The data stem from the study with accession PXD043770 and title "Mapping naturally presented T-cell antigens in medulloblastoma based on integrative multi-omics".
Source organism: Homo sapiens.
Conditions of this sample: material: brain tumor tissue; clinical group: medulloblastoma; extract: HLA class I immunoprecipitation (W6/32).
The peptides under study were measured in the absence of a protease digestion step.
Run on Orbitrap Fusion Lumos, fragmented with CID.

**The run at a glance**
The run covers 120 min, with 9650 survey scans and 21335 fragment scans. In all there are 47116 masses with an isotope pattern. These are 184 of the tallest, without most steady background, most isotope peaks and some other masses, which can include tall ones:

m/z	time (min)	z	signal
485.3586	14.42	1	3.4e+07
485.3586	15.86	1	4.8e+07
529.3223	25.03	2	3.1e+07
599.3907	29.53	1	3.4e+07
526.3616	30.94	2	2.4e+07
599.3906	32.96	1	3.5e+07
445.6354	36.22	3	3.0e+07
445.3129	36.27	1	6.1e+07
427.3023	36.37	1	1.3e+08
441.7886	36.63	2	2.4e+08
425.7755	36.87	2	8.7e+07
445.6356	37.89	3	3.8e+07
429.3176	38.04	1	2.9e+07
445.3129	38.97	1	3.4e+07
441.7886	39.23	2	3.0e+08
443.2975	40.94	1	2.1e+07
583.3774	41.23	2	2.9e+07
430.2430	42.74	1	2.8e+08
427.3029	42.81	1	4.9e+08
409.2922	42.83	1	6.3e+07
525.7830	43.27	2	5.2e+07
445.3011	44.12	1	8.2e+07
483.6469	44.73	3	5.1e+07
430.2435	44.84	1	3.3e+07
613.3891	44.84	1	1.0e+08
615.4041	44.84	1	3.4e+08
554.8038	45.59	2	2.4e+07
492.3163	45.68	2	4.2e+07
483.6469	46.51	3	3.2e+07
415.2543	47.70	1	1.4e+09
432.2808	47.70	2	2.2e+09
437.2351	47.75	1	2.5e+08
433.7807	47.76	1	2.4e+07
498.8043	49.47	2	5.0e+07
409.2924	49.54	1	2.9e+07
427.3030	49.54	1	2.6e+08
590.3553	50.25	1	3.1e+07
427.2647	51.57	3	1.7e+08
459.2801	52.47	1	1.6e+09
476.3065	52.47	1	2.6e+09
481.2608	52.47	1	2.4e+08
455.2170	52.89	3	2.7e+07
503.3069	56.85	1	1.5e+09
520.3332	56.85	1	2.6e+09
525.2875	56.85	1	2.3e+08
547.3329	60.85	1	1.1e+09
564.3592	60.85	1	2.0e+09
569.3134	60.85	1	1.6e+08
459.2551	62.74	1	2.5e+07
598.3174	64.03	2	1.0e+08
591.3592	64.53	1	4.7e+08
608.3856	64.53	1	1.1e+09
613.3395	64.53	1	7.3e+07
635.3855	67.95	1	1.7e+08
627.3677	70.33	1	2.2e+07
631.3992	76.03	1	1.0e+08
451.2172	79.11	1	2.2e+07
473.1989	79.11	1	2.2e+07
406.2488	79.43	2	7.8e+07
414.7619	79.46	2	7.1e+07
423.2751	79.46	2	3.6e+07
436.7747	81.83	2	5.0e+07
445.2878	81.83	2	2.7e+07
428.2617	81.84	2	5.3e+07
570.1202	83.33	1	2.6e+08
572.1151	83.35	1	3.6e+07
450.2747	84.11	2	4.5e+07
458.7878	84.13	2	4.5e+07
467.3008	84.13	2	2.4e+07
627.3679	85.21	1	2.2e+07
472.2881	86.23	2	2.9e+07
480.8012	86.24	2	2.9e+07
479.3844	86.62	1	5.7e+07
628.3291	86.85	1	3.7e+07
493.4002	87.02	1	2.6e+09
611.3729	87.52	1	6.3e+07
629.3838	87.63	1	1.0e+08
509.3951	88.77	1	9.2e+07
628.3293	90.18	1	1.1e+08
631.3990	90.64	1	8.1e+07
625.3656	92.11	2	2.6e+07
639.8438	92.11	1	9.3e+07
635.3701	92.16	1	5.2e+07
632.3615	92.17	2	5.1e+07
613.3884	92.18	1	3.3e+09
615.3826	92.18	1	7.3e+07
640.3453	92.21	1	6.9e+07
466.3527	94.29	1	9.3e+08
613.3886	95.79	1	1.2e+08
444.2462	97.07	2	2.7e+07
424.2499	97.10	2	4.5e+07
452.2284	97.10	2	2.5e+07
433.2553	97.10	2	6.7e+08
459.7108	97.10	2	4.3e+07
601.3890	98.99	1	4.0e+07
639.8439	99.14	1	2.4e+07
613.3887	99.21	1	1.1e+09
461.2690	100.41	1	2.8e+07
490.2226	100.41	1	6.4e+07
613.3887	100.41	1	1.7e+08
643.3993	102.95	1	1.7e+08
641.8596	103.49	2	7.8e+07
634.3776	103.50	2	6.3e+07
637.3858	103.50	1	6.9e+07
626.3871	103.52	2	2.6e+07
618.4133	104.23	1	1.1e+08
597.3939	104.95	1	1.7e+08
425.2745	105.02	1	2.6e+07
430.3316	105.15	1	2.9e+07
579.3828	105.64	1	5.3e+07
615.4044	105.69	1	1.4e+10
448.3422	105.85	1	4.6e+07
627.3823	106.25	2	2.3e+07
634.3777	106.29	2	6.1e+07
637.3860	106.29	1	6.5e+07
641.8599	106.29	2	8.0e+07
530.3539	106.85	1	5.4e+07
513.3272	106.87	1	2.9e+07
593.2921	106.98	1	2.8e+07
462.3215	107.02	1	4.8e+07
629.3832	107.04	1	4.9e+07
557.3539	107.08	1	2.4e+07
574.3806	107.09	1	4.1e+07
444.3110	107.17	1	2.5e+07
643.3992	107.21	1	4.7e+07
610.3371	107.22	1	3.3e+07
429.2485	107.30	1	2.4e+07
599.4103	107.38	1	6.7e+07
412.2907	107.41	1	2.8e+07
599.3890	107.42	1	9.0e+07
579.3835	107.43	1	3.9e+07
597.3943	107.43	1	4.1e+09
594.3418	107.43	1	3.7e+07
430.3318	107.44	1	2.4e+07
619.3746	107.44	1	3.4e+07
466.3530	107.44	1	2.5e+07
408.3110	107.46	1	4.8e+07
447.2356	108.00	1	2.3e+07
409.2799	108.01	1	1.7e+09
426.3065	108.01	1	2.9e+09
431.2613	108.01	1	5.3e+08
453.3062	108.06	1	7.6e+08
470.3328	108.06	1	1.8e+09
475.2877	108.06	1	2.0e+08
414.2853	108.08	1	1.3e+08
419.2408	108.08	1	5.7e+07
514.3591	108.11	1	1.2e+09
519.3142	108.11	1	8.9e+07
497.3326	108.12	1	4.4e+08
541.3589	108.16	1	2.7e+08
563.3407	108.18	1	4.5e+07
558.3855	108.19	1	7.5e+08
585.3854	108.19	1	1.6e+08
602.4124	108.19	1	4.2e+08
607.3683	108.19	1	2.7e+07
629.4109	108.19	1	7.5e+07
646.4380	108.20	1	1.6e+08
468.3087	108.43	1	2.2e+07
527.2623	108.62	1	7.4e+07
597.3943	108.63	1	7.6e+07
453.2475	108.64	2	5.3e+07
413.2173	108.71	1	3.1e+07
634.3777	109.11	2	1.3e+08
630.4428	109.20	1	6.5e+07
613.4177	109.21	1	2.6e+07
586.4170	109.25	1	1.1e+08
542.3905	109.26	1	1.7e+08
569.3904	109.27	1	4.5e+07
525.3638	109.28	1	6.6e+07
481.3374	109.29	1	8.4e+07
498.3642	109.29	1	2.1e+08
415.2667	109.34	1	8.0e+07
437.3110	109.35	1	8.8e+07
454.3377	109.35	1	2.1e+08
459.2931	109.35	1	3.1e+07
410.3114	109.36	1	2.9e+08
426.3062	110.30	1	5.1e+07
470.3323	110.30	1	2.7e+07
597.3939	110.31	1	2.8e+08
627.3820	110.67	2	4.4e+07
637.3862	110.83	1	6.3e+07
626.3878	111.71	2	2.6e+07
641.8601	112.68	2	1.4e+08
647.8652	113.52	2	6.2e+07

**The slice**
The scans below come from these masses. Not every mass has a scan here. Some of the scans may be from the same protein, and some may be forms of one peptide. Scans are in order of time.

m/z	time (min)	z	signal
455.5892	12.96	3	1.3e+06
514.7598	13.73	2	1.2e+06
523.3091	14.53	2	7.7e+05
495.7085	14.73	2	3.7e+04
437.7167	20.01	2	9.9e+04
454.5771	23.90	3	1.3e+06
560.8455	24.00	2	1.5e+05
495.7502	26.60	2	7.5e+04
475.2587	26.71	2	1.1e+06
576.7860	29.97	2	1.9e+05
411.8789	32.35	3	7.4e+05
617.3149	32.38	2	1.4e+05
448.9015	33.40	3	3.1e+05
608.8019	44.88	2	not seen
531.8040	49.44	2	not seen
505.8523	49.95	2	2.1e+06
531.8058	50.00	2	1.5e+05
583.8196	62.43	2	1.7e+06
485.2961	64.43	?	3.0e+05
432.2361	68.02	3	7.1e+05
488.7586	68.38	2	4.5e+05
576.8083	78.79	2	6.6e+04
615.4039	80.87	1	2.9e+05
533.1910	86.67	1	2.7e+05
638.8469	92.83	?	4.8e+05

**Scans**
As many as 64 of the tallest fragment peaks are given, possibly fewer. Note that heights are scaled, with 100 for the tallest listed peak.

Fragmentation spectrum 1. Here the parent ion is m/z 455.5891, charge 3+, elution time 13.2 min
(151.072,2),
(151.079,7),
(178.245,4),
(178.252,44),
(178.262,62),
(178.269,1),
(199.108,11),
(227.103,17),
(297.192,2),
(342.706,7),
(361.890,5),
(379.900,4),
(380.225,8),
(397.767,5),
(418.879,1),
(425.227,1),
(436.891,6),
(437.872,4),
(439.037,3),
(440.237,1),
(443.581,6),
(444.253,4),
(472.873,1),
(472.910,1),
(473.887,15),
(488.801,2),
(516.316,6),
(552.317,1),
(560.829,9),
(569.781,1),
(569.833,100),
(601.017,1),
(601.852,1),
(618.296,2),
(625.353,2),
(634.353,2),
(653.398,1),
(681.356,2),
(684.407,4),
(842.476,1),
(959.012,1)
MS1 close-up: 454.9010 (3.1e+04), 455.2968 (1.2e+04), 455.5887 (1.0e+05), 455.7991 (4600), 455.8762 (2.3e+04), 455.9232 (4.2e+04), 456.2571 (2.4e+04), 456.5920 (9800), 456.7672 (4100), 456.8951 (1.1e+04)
Matched peaks: [(516.316, "y5"), (684.407, "y7"), (342.706, "y7++"), (842.476, "y9"), (569.833, "y12++"), (380.225, "y12+++"), (634.353, "y13++"), (227.103, "b2"), (681.356, "b7"), (425.227, "b9++"), (601.852, "b12++"), (560.829, "y12-H2O++"), (625.353, "y13-H2O++"), (199.108, "a2"), (297.192, "internal-PAK"), (552.317, "internal-PAKSAP")]
Top candidate: PEPAKSAPAPKKGS
Estimated probability: 0.90
Could also be: none found
Protein: Histone H2B type 1-K (H2BC12, O60814) (or a close relative)

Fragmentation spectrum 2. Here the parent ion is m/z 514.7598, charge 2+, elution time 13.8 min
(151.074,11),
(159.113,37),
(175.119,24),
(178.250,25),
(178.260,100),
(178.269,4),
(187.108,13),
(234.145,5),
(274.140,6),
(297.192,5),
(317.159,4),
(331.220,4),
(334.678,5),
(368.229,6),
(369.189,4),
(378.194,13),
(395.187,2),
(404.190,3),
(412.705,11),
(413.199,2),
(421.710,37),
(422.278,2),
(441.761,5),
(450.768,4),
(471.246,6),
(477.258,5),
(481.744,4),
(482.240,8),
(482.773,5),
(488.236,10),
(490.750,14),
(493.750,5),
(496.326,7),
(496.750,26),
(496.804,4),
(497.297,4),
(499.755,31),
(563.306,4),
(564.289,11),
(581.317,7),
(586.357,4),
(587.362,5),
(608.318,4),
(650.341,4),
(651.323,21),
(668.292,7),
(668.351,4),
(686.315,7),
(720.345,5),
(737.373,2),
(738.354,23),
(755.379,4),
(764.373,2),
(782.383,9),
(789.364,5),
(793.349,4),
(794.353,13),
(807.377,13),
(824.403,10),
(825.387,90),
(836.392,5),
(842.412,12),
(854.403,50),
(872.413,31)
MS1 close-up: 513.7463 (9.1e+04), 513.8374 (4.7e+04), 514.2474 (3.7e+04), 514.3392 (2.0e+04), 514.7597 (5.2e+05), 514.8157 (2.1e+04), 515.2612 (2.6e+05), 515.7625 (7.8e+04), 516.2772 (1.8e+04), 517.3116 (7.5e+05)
Matched peaks: [(175.119, "y1"), (331.220, "y2"), (581.317, "y4"), (668.351, "y5"), (334.678, "y5++"), (755.379, "y6"), (378.194, "y6++"), (842.412, "y7"), (421.710, "y7++"), (471.246, "y8++"), (187.108, "b2"), (274.140, "b3"), (854.403, "b8"), (477.258, "y3-NH3"), (563.306, "y4-H2O"), (564.289, "y4-NH3"), (650.341, "y5-H2O"), (651.323, "y5-NH3"), (737.373, "y6-H2O"), (738.354, "y6-NH3"), (369.189, "y6-H2O++"), (824.403, "y7-H2O"), (825.387, "y7-NH3"), (412.705, "y7-H2O++"), (413.199, "y7-NH3++"), (836.392, "b8-H2O"), (159.113, "a2")]
Top candidate: SVSSSSYRR
Estimated probability: 0.99
Could also be: none found
Protein: Vimentin (VIM, P08670)

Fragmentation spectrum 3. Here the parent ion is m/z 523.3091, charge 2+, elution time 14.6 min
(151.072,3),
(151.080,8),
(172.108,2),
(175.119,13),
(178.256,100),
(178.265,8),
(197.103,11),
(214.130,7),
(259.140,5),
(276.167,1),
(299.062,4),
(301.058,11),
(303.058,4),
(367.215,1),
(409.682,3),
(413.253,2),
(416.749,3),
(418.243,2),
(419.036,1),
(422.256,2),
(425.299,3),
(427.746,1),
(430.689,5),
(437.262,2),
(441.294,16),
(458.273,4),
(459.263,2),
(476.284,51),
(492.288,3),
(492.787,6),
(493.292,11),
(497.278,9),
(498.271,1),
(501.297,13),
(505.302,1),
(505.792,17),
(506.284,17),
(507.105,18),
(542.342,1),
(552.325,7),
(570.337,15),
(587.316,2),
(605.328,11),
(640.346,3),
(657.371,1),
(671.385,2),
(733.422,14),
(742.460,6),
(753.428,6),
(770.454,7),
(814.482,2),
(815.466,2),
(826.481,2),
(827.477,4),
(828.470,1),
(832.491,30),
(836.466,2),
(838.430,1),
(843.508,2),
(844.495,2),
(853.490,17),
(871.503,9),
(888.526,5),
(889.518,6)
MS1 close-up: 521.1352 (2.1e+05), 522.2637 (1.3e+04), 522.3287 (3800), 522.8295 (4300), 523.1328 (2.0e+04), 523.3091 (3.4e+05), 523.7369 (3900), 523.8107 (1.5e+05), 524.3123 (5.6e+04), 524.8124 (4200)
Matched peaks: [(175.119, "y1"), (276.167, "y2"), (476.284, "y4"), (605.328, "y5"), (733.422, "y6"), (367.215, "y6++"), (832.491, "y7"), (416.749, "y7++"), (214.130, "b2"), (441.294, "b4"), (570.337, "b5"), (657.371, "b6"), (770.454, "b7"), (871.503, "b8"), (259.140, "y2-NH3"), (458.273, "y4-H2O"), (587.316, "y5-H2O"), (814.482, "y7-H2O"), (815.466, "y7-NH3"), (197.103, "b2-NH3"), (552.325, "b5-H2O"), (640.346, "b6-NH3"), (753.428, "b7-NH3"), (853.490, "b8-H2O"), (427.746, "b8-NH3++"), (542.342, "a5"), (742.460, "a7"), (843.508, "a8")]
Top candidate: GRVKESITR
Estimated probability: 0.99
Could also be: none found
Protein: Filamin-A (FLNA, P21333) (or a close relative)

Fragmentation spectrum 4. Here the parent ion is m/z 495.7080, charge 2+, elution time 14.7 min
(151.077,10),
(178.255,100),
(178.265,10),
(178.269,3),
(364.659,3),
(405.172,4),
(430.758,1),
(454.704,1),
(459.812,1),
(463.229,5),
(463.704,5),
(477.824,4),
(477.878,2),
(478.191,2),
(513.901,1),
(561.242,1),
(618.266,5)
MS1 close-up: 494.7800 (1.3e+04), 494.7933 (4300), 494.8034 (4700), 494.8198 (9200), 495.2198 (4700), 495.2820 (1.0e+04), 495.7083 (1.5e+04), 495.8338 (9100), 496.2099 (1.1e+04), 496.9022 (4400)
Matched peaks: nothing assigned
Top candidate: unknown

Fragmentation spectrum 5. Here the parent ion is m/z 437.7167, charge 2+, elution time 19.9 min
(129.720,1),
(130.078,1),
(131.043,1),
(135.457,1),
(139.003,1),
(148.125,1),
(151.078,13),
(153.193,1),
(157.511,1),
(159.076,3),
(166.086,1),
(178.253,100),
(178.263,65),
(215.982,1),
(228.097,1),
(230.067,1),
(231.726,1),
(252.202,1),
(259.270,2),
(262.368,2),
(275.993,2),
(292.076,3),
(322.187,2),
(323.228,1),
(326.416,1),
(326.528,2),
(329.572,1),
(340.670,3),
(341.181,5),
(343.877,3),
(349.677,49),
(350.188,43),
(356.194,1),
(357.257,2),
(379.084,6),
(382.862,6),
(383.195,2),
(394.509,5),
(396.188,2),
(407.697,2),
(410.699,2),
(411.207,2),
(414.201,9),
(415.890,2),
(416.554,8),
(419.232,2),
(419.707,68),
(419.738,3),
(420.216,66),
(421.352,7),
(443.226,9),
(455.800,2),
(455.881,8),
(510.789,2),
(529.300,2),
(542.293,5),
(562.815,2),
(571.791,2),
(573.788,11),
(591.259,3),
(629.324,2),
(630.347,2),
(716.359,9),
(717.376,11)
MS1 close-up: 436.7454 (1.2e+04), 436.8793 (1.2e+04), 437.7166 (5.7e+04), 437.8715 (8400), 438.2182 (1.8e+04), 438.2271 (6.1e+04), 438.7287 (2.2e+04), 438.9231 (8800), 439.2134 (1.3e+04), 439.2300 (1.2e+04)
Matched peaks: [(356.194, "y3"), (443.226, "y4"), (542.293, "y5"), (629.324, "y6"), (716.359, "y7"), (159.076, "b2"), (349.677, "y7-H2O++"), (228.097, "b3-H2O"), (414.201, "b5-H2O")]
Top candidate: ASSSVSISH
Estimated probability: 0.85
Could also be: none found
Protein: Lamin-B1 (LMNB1, P20700)

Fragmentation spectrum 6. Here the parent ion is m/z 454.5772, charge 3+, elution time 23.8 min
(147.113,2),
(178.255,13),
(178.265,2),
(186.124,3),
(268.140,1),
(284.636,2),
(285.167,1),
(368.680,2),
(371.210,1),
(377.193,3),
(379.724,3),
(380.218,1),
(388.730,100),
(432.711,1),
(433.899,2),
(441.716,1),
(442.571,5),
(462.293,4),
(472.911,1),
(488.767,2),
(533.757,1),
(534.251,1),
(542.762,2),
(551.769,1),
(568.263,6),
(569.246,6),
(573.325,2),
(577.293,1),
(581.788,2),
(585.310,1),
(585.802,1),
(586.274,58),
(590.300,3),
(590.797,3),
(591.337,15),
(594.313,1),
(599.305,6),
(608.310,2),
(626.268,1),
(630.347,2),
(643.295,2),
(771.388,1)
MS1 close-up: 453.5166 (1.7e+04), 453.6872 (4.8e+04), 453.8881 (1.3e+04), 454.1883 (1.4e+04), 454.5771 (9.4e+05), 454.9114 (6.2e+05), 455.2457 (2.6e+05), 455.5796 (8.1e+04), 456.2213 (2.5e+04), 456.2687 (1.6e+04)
Matched peaks: [(147.113, "y1"), (462.293, "y4"), (591.337, "y5"), (388.730, "y7++"), (285.167, "b2"), (586.274, "b4"), (643.295, "b5"), (771.388, "b6"), (551.769, "b9++"), (608.310, "b10++"), (573.325, "y5-H2O"), (379.724, "y7-H2O++"), (380.218, "y7-NH3++"), (268.140, "b2-NH3"), (568.263, "b4-H2O"), (569.246, "b4-NH3"), (284.636, "b4-H2O++"), (626.268, "b5-NH3"), (377.193, "b6-H2O++"), (441.716, "b7-H2O++"), (542.762, "b9-H2O++"), (599.305, "b10-H2O++"), (186.124, "internal-GK")]
Top candidate: QRWDGKETTIK
Estimated probability: 0.99
Could also be: none found
Protein: Myelin P2 protein (PMP2, P02689)

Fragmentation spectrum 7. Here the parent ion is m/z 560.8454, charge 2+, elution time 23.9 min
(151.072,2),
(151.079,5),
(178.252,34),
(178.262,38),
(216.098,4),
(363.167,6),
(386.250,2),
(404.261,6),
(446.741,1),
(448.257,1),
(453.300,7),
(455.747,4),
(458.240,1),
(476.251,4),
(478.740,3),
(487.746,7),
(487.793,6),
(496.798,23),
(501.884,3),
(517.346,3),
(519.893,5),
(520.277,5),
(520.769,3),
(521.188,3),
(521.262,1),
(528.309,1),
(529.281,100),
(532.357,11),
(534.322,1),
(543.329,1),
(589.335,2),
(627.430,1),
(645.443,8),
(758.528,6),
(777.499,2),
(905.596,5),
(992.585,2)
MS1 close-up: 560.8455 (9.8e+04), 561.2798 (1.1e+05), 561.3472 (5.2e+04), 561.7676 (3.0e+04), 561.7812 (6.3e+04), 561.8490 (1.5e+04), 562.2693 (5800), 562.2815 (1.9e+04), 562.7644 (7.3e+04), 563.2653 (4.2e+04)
Matched peaks: [(404.261, "y3"), (532.357, "y4"), (645.443, "y5"), (758.528, "y6"), (905.596, "y7"), (453.300, "y7++"), (216.098, "b2"), (363.167, "b3"), (476.251, "b4"), (589.335, "b5"), (487.793, "b8++"), (386.250, "y3-H2O"), (627.430, "y5-H2O"), (458.240, "b4-H2O"), (448.257, "a4")]
Top candidate: SQFLIKTRK
Estimated probability: 0.99
Could also be: none found
Protein: Coagulation factor V (F5, P12259)

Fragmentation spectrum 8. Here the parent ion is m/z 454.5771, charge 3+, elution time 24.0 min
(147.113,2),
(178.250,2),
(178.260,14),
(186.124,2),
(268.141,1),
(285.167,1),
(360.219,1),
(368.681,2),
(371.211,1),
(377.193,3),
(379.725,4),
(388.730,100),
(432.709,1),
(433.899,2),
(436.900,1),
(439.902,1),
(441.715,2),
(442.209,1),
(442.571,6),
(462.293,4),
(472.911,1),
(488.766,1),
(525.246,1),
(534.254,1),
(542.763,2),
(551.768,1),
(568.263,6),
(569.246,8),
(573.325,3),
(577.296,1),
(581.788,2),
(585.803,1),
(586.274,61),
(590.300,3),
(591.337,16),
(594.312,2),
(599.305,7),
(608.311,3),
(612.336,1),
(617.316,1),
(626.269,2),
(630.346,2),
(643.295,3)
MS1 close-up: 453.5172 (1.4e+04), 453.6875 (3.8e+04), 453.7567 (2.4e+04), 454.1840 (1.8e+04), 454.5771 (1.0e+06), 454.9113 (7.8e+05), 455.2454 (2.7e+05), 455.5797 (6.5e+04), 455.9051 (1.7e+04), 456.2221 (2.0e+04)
Same precursor as scan 6 and at about the same time. Shared peaks include that scan's b4, b5, b9++, b10++, y1, y4, y5 and y7++.
Matched peaks: [(147.113, "y1"), (462.293, "y4"), (591.337, "y5"), (360.219, "y6++"), (388.730, "y7++"), (285.167, "b2"), (586.274, "b4"), (643.295, "b5"), (551.768, "b9++"), (608.311, "b10++"), (573.325, "y5-H2O"), (379.725, "y7-H2O++"), (268.141, "b2-NH3"), (568.263, "b4-H2O"), (569.246, "b4-NH3"), (626.269, "b5-NH3"), (377.193, "b6-H2O++"), (441.715, "b7-H2O++"), (442.209, "b7-NH3++"), (542.763, "b9-H2O++"), (599.305, "b10-H2O++"), (186.124, "internal-GK")]
Top candidate: QRWDGKETTIK
Estimated probability: 0.99
Could also be: none found
Protein: Myelin P2 protein (PMP2, P02689)

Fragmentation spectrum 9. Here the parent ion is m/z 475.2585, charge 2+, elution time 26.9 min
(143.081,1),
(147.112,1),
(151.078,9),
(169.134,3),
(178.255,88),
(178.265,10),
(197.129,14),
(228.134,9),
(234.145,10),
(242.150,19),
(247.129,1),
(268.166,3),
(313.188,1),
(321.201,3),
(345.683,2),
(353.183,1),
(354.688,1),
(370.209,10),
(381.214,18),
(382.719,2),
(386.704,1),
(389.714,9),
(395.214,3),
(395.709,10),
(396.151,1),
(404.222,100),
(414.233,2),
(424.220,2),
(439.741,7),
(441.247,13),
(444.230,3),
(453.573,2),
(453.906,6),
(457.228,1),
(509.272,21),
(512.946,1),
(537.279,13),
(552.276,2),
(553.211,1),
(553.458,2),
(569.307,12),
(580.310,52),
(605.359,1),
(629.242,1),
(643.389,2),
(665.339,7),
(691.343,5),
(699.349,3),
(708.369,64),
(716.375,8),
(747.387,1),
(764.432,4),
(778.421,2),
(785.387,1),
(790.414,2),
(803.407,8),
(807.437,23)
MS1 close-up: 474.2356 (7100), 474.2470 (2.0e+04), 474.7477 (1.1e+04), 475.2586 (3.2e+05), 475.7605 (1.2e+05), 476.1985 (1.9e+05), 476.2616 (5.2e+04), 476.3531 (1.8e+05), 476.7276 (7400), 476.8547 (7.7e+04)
Matched peaks: [(147.112, "y1"), (234.145, "y2"), (381.214, "y3"), (509.272, "y4"), (580.310, "y5"), (708.369, "y6"), (354.688, "y6++"), (807.437, "y7"), (404.222, "y7++"), (439.741, "y8++"), (143.081, "b2"), (242.150, "b3"), (370.209, "b4"), (441.247, "b5"), (569.307, "b6"), (716.375, "b7"), (803.407, "b8"), (691.343, "y6-NH3"), (345.683, "y6-H2O++"), (790.414, "y7-NH3"), (395.214, "y7-H2O++"), (395.709, "y7-NH3++"), (353.183, "b4-NH3"), (424.220, "b5-NH3"), (552.276, "b6-NH3"), (699.349, "b7-NH3"), (228.134, "internal-VQ")]
Top candidate: AAVQAQFSK
Estimated probability: 0.99
Could also be: none found
Protein: Oligodendrocyte transcription factor 1 (OLIG1, Q8TAK6)
Probable co-eluting peptide: ATIQGAYAR (2+), giving b4 414.233, y5 537.279, y6 665.339, y7 778.421

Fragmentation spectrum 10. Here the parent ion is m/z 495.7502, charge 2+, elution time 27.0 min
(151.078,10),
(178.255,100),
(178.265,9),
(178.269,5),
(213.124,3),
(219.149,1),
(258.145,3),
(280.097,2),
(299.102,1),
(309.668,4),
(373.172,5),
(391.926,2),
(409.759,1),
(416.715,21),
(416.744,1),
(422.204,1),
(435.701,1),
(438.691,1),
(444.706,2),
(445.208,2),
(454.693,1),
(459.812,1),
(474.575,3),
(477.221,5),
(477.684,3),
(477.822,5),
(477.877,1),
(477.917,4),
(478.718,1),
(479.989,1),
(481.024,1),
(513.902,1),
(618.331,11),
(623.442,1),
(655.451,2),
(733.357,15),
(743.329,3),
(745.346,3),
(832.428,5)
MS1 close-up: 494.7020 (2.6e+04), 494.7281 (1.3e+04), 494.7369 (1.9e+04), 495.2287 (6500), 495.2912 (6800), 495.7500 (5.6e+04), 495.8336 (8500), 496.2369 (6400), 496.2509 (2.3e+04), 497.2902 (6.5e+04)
Matched peaks: [(422.204, "y3"), (618.331, "y5"), (309.668, "y5++"), (733.357, "y6"), (832.428, "y7"), (416.715, "y7++"), (258.145, "b3"), (373.172, "b4")]
Top candidate: SAVDPVQM[Oxidation]K
Estimated probability: 0.85
Could also be: none found
Protein: ATP-dependent zinc metalloprotease YME1L1 (YME1L1, Q96TA2)

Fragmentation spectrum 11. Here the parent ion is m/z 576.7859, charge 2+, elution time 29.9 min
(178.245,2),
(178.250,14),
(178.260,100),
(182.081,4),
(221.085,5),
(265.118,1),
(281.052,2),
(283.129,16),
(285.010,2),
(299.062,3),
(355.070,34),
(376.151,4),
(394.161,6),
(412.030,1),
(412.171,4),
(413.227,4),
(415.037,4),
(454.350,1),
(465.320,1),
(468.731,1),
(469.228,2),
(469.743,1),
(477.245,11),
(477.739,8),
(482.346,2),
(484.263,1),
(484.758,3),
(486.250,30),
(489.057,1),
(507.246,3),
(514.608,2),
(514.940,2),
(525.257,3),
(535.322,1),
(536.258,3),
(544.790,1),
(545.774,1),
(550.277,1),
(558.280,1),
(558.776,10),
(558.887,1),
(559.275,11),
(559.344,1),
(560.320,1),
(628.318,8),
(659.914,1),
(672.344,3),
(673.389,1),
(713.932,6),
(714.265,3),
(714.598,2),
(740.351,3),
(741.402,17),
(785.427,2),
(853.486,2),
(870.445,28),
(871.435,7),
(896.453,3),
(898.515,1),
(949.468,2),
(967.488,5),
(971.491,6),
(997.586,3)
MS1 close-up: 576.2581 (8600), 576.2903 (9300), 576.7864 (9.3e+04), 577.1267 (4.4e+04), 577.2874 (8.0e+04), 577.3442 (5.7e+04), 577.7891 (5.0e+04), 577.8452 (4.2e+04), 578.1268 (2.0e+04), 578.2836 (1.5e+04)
Matched peaks: [(182.081, "y1"), (283.129, "y2"), (412.171, "y3"), (525.257, "y4"), (740.351, "y6"), (896.453, "y7"), (967.488, "y8"), (413.227, "b4"), (628.318, "b6"), (741.402, "b7"), (870.445, "b8"), (971.491, "b9"), (486.250, "b9++"), (265.118, "y2-H2O"), (394.161, "y3-H2O"), (507.246, "y4-H2O"), (949.468, "y8-H2O"), (477.245, "b9-H2O++"), (477.739, "b9-NH3++")]
Top candidate: NAARSQLETY
Estimated probability: 0.99
Could also be: none found
Protein: Protein Hook homolog 3 (HOOK3, Q86VS8)
Probable co-eluting peptide: RVLLPTGNQR (2+), giving b4 482.346, y6 672.344, y7 785.427, y8 898.515, y9 997.586

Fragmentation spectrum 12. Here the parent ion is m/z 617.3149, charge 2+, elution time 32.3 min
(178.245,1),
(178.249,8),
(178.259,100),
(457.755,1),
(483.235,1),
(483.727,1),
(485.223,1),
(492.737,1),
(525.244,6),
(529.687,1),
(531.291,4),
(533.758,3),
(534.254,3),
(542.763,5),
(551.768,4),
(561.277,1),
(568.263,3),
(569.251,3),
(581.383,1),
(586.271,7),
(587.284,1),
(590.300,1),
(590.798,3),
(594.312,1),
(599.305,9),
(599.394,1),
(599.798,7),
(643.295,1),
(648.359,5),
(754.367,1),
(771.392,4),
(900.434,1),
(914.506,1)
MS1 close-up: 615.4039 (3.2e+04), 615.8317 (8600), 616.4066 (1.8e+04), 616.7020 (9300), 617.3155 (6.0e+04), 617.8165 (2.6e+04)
Relative to scan 8, the neutral mass is about 128.09 Da lighter. The peaks in common include scan 8's b4, b5 and b9++.
Matched peaks: [(648.359, "y6"), (586.271, "b4"), (643.295, "b5"), (771.392, "b6"), (900.434, "b7"), (551.768, "b9++"), (568.263, "b4-H2O"), (569.251, "b4-NH3"), (754.367, "b6-NH3"), (492.737, "b8-NH3++"), (542.763, "b9-H2O++")]
Top candidate: QRWDGKETTI
Estimated probability: 0.99
Could also be: none found
Protein: Myelin P2 protein (PMP2, P02689)

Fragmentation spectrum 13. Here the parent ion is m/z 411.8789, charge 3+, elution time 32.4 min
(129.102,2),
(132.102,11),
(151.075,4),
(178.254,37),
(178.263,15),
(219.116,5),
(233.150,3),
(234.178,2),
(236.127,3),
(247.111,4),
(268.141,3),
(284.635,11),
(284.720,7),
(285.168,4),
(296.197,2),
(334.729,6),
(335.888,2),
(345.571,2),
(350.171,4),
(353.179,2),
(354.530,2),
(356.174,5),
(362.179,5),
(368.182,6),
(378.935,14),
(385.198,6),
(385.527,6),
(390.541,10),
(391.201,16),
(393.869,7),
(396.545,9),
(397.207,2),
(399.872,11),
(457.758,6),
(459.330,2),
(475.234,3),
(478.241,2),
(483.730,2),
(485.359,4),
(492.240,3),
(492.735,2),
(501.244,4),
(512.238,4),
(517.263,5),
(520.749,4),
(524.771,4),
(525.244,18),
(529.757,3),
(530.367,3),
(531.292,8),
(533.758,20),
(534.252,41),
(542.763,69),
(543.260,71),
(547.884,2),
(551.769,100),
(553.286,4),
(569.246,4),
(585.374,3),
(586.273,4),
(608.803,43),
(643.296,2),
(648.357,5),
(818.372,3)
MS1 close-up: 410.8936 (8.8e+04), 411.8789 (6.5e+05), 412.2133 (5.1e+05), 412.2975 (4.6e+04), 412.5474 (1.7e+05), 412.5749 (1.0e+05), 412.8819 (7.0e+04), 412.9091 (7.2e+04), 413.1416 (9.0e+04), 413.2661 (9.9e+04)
The same neutral mass as scan 12, at another charge and at about the same time. Shared peaks include that scan's b4, b5, b9++ and y6.
Matched peaks: [(132.102, "y1"), (233.150, "y2"), (648.357, "y6"), (475.234, "y8++"), (553.286, "y9++"), (285.168, "b2"), (236.127, "b3++"), (586.273, "b4"), (643.296, "b5"), (501.244, "b8++"), (551.769, "b9++"), (268.141, "b2-NH3"), (569.246, "b4-NH3"), (284.635, "b4-H2O++"), (492.240, "b8-H2O++"), (492.735, "b8-NH3++"), (542.763, "b9-H2O++"), (543.260, "b9-NH3++")]
Top candidate: QRWDGKETTI
Estimated probability: 0.99
Could also be: none found
Protein: Myelin P2 protein (PMP2, P02689)

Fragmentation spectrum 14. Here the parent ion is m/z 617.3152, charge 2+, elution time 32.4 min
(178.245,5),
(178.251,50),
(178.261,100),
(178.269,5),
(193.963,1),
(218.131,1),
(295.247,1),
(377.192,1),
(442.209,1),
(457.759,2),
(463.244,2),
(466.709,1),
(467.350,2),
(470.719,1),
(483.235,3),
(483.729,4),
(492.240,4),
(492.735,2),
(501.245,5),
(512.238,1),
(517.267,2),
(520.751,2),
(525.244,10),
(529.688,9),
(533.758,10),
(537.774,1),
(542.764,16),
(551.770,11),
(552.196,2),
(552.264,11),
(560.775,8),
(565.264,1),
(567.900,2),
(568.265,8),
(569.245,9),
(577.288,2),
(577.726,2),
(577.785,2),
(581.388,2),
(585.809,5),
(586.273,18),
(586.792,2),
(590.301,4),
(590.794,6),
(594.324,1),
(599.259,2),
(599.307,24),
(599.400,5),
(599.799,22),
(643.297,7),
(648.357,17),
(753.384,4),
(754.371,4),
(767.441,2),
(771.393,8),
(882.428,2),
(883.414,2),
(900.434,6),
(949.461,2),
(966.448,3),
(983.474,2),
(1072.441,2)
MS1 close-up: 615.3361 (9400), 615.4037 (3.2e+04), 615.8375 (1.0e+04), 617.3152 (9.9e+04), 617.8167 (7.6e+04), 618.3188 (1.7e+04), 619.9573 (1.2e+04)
The same precursor as scan 12 and at about the same time. Shared peaks include scan 12's b4, b5, b6, b7, b9++ and y6.
Matched peaks: [(463.244, "y4"), (648.357, "y6"), (949.461, "y8"), (586.273, "b4"), (643.297, "b5"), (771.393, "b6"), (900.434, "b7"), (501.245, "b8++"), (551.770, "b9++"), (568.265, "b4-H2O"), (569.245, "b4-NH3"), (753.384, "b6-H2O"), (754.371, "b6-NH3"), (377.192, "b6-H2O++"), (882.428, "b7-H2O"), (883.414, "b7-NH3"), (442.209, "b7-NH3++"), (983.474, "b8-H2O"), (492.240, "b8-H2O++"), (492.735, "b8-NH3++"), (542.764, "b9-H2O++")]
Top candidate: QRWDGKETTI
Estimated probability: 0.99
Could also be: none found
Protein: Myelin P2 protein (PMP2, P02689)

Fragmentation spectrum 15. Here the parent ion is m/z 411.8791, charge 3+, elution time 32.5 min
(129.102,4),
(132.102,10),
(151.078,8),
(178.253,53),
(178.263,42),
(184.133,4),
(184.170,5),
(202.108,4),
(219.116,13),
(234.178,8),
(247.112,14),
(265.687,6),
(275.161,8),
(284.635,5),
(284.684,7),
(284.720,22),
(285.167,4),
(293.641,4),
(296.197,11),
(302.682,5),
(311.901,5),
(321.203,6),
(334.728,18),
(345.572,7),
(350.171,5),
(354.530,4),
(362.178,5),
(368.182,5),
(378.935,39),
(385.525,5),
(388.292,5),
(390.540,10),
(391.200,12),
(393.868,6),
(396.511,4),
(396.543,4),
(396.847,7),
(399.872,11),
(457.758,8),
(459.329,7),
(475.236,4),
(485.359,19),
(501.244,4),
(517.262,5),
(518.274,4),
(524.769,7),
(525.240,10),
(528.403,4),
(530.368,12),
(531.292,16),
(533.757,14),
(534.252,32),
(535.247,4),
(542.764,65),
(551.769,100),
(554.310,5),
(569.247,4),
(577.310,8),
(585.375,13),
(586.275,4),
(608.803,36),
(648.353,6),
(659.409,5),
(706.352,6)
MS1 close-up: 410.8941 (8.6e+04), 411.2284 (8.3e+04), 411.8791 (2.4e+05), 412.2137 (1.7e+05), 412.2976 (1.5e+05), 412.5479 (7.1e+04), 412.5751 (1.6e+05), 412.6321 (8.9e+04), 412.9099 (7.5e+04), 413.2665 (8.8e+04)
The same neutral mass as scan 12, at another charge and at about the same time. The peaks in common include scan 12's b4, b9++ and y6.
Matched peaks: [(132.102, "y1"), (648.353, "y6"), (475.236, "y8++"), (285.167, "b2"), (586.275, "b4"), (293.641, "b4++"), (501.244, "b8++"), (551.769, "b9++"), (569.247, "b4-NH3"), (284.635, "b4-H2O++"), (542.764, "b9-H2O++")]
Top candidate: QRWDGKETTI
Estimated probability: 0.90
Could also be: none found
Protein: Myelin P2 protein (PMP2, P02689)

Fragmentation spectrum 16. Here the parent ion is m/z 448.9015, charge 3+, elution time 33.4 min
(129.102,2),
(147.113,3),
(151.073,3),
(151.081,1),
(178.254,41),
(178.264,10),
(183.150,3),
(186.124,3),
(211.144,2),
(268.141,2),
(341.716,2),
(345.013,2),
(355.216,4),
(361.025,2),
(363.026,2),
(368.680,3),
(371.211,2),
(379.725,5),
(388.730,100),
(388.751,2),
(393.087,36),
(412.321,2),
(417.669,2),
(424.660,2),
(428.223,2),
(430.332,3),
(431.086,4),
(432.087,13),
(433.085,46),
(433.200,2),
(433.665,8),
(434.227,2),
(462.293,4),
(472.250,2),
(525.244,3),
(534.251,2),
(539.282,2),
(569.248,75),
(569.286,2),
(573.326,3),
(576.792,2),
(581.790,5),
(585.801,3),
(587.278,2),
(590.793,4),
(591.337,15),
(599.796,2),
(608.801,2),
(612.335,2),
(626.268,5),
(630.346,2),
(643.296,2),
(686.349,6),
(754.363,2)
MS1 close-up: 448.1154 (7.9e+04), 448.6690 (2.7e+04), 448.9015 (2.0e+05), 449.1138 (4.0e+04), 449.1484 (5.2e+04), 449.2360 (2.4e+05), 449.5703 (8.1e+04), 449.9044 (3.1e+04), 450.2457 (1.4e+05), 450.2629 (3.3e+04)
Against scan 8, this peptide measures about 17.03 Da lighter. Shared peaks include that scan's y1, y4, y5 and y7++. Shifted by that mass, divided by the ion's charge: that scan's b2 to 268.141, b4 to 569.248, b5 to 626.268, b10++ to 599.796.
Matched peaks: [(147.113, "y1"), (462.293, "y4"), (591.337, "y5"), (388.730, "y7++"), (539.282, "y9++"), (268.141, "b2"), (569.248, "b4"), (626.268, "b5"), (754.363, "b6"), (599.796, "b10++"), (129.102, "y1-H2O"), (573.326, "y5-H2O"), (379.725, "y7-H2O++"), (368.680, "b6-H2O++"), (433.200, "b7-H2O++"), (534.251, "b9-H2O++"), (590.793, "b10-H2O++"), (186.124, "internal-GK")]
Top candidate: [Gln->pyro-Glu]-QRWDGKETTIK
Estimated probability: 0.99
Could also be: none found
Protein: Myelin P2 protein (PMP2, P02689)

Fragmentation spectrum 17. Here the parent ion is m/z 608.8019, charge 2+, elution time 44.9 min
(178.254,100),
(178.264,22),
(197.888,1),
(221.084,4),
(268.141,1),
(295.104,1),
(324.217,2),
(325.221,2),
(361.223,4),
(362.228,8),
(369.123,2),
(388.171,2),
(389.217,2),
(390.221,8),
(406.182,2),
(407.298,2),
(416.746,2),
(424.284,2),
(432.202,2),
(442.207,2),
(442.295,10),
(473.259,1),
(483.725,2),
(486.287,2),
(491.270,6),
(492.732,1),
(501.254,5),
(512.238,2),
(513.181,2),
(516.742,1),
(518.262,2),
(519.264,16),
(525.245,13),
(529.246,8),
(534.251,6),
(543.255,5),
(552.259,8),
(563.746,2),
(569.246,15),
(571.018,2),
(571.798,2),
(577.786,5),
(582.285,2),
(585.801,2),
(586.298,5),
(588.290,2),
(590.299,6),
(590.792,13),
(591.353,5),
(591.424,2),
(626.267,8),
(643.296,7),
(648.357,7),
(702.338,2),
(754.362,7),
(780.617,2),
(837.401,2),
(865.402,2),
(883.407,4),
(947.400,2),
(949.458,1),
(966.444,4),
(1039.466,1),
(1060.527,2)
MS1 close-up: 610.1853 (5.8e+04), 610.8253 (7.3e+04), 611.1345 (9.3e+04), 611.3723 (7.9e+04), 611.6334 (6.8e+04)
Against scan 13, the neutral mass is about 17.03 Da lighter. Shared peaks include scan 13's y6. Shifted by that mass, divided by the ion's charge: scan 13's b2 to 268.141, b4 to 569.246, b5 to 626.267, b8++ to 492.732, b9++ to 543.255.
Matched peaks: [(648.357, "y6"), (949.458, "y8"), (268.141, "b2"), (569.246, "b4"), (626.267, "b5"), (754.362, "b6"), (883.407, "b7"), (442.207, "b7++"), (492.732, "b8++"), (543.255, "b9++"), (865.402, "b7-H2O"), (966.444, "b8-H2O"), (483.725, "b8-H2O++"), (534.251, "b9-H2O++")]
Top candidate: [Gln->pyro-Glu]-QRWDGKETTI
Estimated probability: 0.99
Could also be: none found
Protein: Myelin P2 protein (PMP2, P02689)

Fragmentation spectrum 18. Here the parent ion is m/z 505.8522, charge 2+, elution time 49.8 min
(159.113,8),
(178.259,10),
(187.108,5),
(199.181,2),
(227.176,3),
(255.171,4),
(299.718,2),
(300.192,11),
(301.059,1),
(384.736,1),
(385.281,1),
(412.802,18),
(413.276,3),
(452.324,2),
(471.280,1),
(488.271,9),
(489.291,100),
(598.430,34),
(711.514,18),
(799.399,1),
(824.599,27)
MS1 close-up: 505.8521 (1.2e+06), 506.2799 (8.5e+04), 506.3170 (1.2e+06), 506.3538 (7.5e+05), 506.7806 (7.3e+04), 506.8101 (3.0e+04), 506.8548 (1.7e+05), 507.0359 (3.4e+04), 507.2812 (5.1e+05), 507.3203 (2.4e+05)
Matched peaks: [(598.430, "y5"), (299.718, "y5++"), (711.514, "y6"), (824.599, "y7"), (412.802, "y7++"), (187.108, "b2"), (300.192, "b3"), (413.276, "b4"), (159.113, "a2"), (385.281, "a4"), (199.181, "internal-II-CO"), (227.176, "internal-II"), (452.324, "internal-IPIK")]
Top candidate: SVIIPIKKL
Estimated probability: 0.65
Could also be: SVILPILKK, 0.10

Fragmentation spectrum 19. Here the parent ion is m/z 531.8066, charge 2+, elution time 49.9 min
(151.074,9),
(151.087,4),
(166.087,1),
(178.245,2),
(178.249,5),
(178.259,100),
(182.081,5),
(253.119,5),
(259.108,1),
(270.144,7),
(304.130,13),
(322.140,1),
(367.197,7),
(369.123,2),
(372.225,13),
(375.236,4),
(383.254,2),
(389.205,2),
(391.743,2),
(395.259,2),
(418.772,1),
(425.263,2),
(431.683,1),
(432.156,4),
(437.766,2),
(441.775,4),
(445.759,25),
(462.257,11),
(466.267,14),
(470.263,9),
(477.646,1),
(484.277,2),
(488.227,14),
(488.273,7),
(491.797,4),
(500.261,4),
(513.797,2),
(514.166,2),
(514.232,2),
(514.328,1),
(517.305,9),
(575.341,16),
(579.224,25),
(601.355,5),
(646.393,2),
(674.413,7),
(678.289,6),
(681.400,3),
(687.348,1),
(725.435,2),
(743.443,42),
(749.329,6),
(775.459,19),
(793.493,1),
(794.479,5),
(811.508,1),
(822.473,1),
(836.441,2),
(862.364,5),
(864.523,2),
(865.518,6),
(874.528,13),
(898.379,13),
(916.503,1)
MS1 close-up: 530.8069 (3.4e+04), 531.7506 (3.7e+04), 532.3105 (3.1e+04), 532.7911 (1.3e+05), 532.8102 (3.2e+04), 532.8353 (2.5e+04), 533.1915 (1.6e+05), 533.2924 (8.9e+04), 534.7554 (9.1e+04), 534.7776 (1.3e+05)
Matched peaks: [(462.257, "y4"), (575.341, "y5"), (674.413, "y6"), (775.459, "y7"), (874.528, "y8"), (437.766, "y8++"), (389.205, "b4"), (488.273, "b5"), (601.355, "b6"), (916.503, "b9"), (270.144, "b3-H2O"), (470.263, "b5-H2O")]
Top candidate: STVTVLDLSK
Estimated probability: 0.99
Could also be: none found
Protein: Insulin-like growth factor-binding protein-like 1 (IGFBPL1, Q8WX77)

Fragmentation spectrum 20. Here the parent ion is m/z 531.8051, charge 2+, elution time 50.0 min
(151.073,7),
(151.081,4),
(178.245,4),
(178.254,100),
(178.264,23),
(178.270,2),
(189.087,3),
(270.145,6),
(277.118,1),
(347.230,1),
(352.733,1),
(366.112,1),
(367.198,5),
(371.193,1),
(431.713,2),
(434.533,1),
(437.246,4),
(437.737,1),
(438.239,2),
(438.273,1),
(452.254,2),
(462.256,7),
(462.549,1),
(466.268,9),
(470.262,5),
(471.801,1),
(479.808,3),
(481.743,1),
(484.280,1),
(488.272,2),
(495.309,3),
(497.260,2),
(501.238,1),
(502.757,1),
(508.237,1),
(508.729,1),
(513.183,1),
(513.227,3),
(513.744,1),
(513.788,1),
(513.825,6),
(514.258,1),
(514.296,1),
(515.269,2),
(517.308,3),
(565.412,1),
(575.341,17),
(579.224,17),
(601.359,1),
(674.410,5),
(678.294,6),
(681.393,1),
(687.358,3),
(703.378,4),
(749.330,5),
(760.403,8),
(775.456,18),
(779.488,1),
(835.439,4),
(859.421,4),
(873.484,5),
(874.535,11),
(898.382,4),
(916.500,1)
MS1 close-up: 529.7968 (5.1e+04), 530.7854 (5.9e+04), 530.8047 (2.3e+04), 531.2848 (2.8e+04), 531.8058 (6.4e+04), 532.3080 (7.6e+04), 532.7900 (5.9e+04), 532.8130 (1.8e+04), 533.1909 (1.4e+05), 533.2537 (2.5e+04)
The same precursor as scan 19 and at about the same time. Recurring here: that scan's b5, b6, b9, y4, y5, y6 and y7.
Matched peaks: [(347.230, "y3"), (462.256, "y4"), (575.341, "y5"), (674.410, "y6"), (775.456, "y7"), (189.087, "b2"), (488.272, "b5"), (601.359, "b6"), (916.500, "b9"), (270.145, "b3-H2O"), (371.193, "b4-H2O"), (470.262, "b5-H2O")]
Top candidate: STVTVLDLSK
Estimated probability: 0.99
Could also be: none found
Protein: Insulin-like growth factor-binding protein-like 1 (IGFBPL1, Q8WX77)

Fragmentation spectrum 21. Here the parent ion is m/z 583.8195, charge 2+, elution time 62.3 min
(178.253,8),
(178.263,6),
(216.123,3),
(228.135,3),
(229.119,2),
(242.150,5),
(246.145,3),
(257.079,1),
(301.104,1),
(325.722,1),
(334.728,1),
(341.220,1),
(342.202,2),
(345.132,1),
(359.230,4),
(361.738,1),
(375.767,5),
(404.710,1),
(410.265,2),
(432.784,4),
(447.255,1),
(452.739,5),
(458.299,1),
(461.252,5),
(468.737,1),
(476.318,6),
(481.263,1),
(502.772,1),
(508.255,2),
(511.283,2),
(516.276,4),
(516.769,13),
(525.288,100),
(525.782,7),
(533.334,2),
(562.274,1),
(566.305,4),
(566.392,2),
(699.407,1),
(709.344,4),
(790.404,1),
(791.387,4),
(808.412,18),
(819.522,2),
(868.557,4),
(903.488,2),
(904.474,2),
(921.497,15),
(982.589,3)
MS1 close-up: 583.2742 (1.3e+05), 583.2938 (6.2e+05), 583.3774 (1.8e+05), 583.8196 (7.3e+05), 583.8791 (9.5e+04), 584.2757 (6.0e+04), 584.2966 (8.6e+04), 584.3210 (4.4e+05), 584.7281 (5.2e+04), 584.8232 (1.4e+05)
Matched peaks: [(246.145, "y2"), (359.230, "y3"), (458.299, "y4"), (562.274, "b4"), (709.344, "b5"), (808.412, "b6"), (404.710, "b6++"), (921.497, "b7"), (461.252, "b7++"), (228.135, "y2-H2O"), (229.119, "y2-NH3"), (341.220, "y3-H2O"), (342.202, "y3-NH3"), (511.283, "y8-NH3++"), (790.404, "b6-H2O"), (791.387, "b6-NH3"), (903.488, "b7-H2O"), (904.474, "b7-NH3"), (452.739, "b7-NH3++"), (516.276, "b8-H2O++"), (516.769, "b8-NH3++"), (242.150, "internal-LQ")]
Top candidate: QRYNFVLQV
Estimated probability: 0.99
Could also be: none found
Protein: Multimerin-1 (MMRN1, Q13201)

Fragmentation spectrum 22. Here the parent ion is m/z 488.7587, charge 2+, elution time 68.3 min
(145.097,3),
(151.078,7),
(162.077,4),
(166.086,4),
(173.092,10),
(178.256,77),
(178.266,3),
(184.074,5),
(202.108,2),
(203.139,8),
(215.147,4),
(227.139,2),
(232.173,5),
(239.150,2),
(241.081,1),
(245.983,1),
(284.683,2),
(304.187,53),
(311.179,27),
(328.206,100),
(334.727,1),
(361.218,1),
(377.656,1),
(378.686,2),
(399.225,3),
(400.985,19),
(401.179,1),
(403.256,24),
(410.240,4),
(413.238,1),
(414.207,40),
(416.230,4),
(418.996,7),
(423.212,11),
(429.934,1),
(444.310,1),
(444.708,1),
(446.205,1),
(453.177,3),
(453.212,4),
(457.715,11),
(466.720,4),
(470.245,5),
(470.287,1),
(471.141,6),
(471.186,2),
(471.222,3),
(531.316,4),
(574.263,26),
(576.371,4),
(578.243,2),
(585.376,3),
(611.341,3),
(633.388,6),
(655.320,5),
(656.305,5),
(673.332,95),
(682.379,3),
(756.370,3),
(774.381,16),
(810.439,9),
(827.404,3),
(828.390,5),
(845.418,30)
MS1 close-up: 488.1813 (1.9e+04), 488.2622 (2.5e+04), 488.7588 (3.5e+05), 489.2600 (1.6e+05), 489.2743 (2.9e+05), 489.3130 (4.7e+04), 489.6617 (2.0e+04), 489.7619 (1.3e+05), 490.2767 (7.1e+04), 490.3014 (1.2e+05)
Matched peaks: [(203.139, "y2"), (304.187, "y3"), (403.256, "y4"), (531.316, "y5"), (446.205, "b4"), (574.263, "b5"), (673.332, "b6"), (774.381, "b7"), (845.418, "b8"), (184.074, "b2-H2O"), (655.320, "b6-H2O"), (656.305, "b6-NH3"), (756.370, "b7-H2O"), (827.404, "b8-H2O"), (828.390, "b8-NH3"), (145.097, "internal-TA-CO"), (173.092, "internal-TA")]
Top candidate: NSPFQVTAL
Estimated probability: 0.99
Could also be: none found
Protein: Filamin-A (FLNA, P21333)

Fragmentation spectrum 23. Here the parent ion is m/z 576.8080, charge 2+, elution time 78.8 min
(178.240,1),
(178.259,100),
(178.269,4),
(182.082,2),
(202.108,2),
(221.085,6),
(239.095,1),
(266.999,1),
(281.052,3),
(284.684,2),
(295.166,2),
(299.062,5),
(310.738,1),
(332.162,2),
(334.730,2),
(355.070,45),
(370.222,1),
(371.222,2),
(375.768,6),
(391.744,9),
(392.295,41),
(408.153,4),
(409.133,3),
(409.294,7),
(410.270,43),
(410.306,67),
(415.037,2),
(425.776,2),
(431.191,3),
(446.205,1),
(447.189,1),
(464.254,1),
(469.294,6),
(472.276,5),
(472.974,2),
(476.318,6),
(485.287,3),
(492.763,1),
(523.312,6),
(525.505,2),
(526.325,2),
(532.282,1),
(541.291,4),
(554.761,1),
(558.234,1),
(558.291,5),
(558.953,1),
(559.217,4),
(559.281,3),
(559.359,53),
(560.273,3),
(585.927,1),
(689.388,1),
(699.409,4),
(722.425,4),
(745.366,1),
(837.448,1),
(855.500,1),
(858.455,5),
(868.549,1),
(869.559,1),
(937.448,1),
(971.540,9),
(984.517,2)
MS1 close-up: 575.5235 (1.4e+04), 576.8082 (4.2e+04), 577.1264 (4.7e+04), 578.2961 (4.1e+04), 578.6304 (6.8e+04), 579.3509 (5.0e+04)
Matched peaks: [(182.082, "y1"), (295.166, "y2"), (722.425, "y5"), (837.448, "y6"), (984.517, "y7"), (492.763, "y7++"), (541.291, "y8++"), (431.191, "b4"), (745.366, "b6"), (858.455, "b7"), (971.540, "b8"), (532.282, "y8-H2O++")]
Top candidate: APFDWKILY
Estimated probability: 0.90
Could also be: none found
Protein: BBSome complex member BBS4 (BBS4, Q96RK4)

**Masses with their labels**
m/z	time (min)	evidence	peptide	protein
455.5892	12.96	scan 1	PEPAKSAPAPKKGS	H2BC12 (or a close relative)
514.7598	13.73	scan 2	SVSSSSYRR	VIM
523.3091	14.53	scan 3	GRVKESITR	FLNA (or a close relative)
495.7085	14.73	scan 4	not assigned	-
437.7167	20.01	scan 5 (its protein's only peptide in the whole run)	ASSSVSISH	LMNB1 (rests on one peptide)
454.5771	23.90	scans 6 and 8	QRWDGKETTIK	PMP2
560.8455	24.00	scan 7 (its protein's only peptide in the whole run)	SQFLIKTRK	F5 (rests on one peptide)
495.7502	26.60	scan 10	SAVDPVQM[Oxidation]K	YME1L1
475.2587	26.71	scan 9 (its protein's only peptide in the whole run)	AAVQAQFSK	OLIG1 (rests on one peptide)
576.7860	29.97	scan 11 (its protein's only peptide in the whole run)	NAARSQLETY	HOOK3 (rests on one peptide)
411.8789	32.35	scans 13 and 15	QRWDGKETTI	PMP2
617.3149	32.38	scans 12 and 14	QRWDGKETTI	PMP2
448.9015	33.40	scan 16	[Gln->pyro-Glu]-QRWDGKETTIK	PMP2
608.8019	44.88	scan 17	[Gln->pyro-Glu]-QRWDGKETTI	PMP2
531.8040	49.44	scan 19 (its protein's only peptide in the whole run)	STVTVLDLSK	IGFBPL1 (rests on one peptide)
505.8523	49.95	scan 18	SVIIPIKKL (uncertain)	-
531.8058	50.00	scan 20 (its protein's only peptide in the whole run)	STVTVLDLSK	IGFBPL1 (rests on one peptide)
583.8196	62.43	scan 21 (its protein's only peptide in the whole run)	QRYNFVLQV	MMRN1 (rests on one peptide)
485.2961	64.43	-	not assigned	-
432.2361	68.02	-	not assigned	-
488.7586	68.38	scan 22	NSPFQVTAL	FLNA
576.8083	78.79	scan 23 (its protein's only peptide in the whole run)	APFDWKILY	BBS4 (rests on one peptide)
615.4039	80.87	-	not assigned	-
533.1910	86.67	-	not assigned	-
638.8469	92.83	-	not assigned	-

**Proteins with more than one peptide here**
- Scans 3 and 22: 2 peptides of Filamin-A (FLNA, P21333). These scans cover residues 1733-1741 and 2138-2146 of its 2647 residues. 1 of the peptides could also come from a close relative.
- Scans 6, 8, 12, 13, 14, 15, 16 and 17: 2 peptides of Myelin P2 protein (PMP2, P02689). These scans cover residues 96-106 of its 132 residues.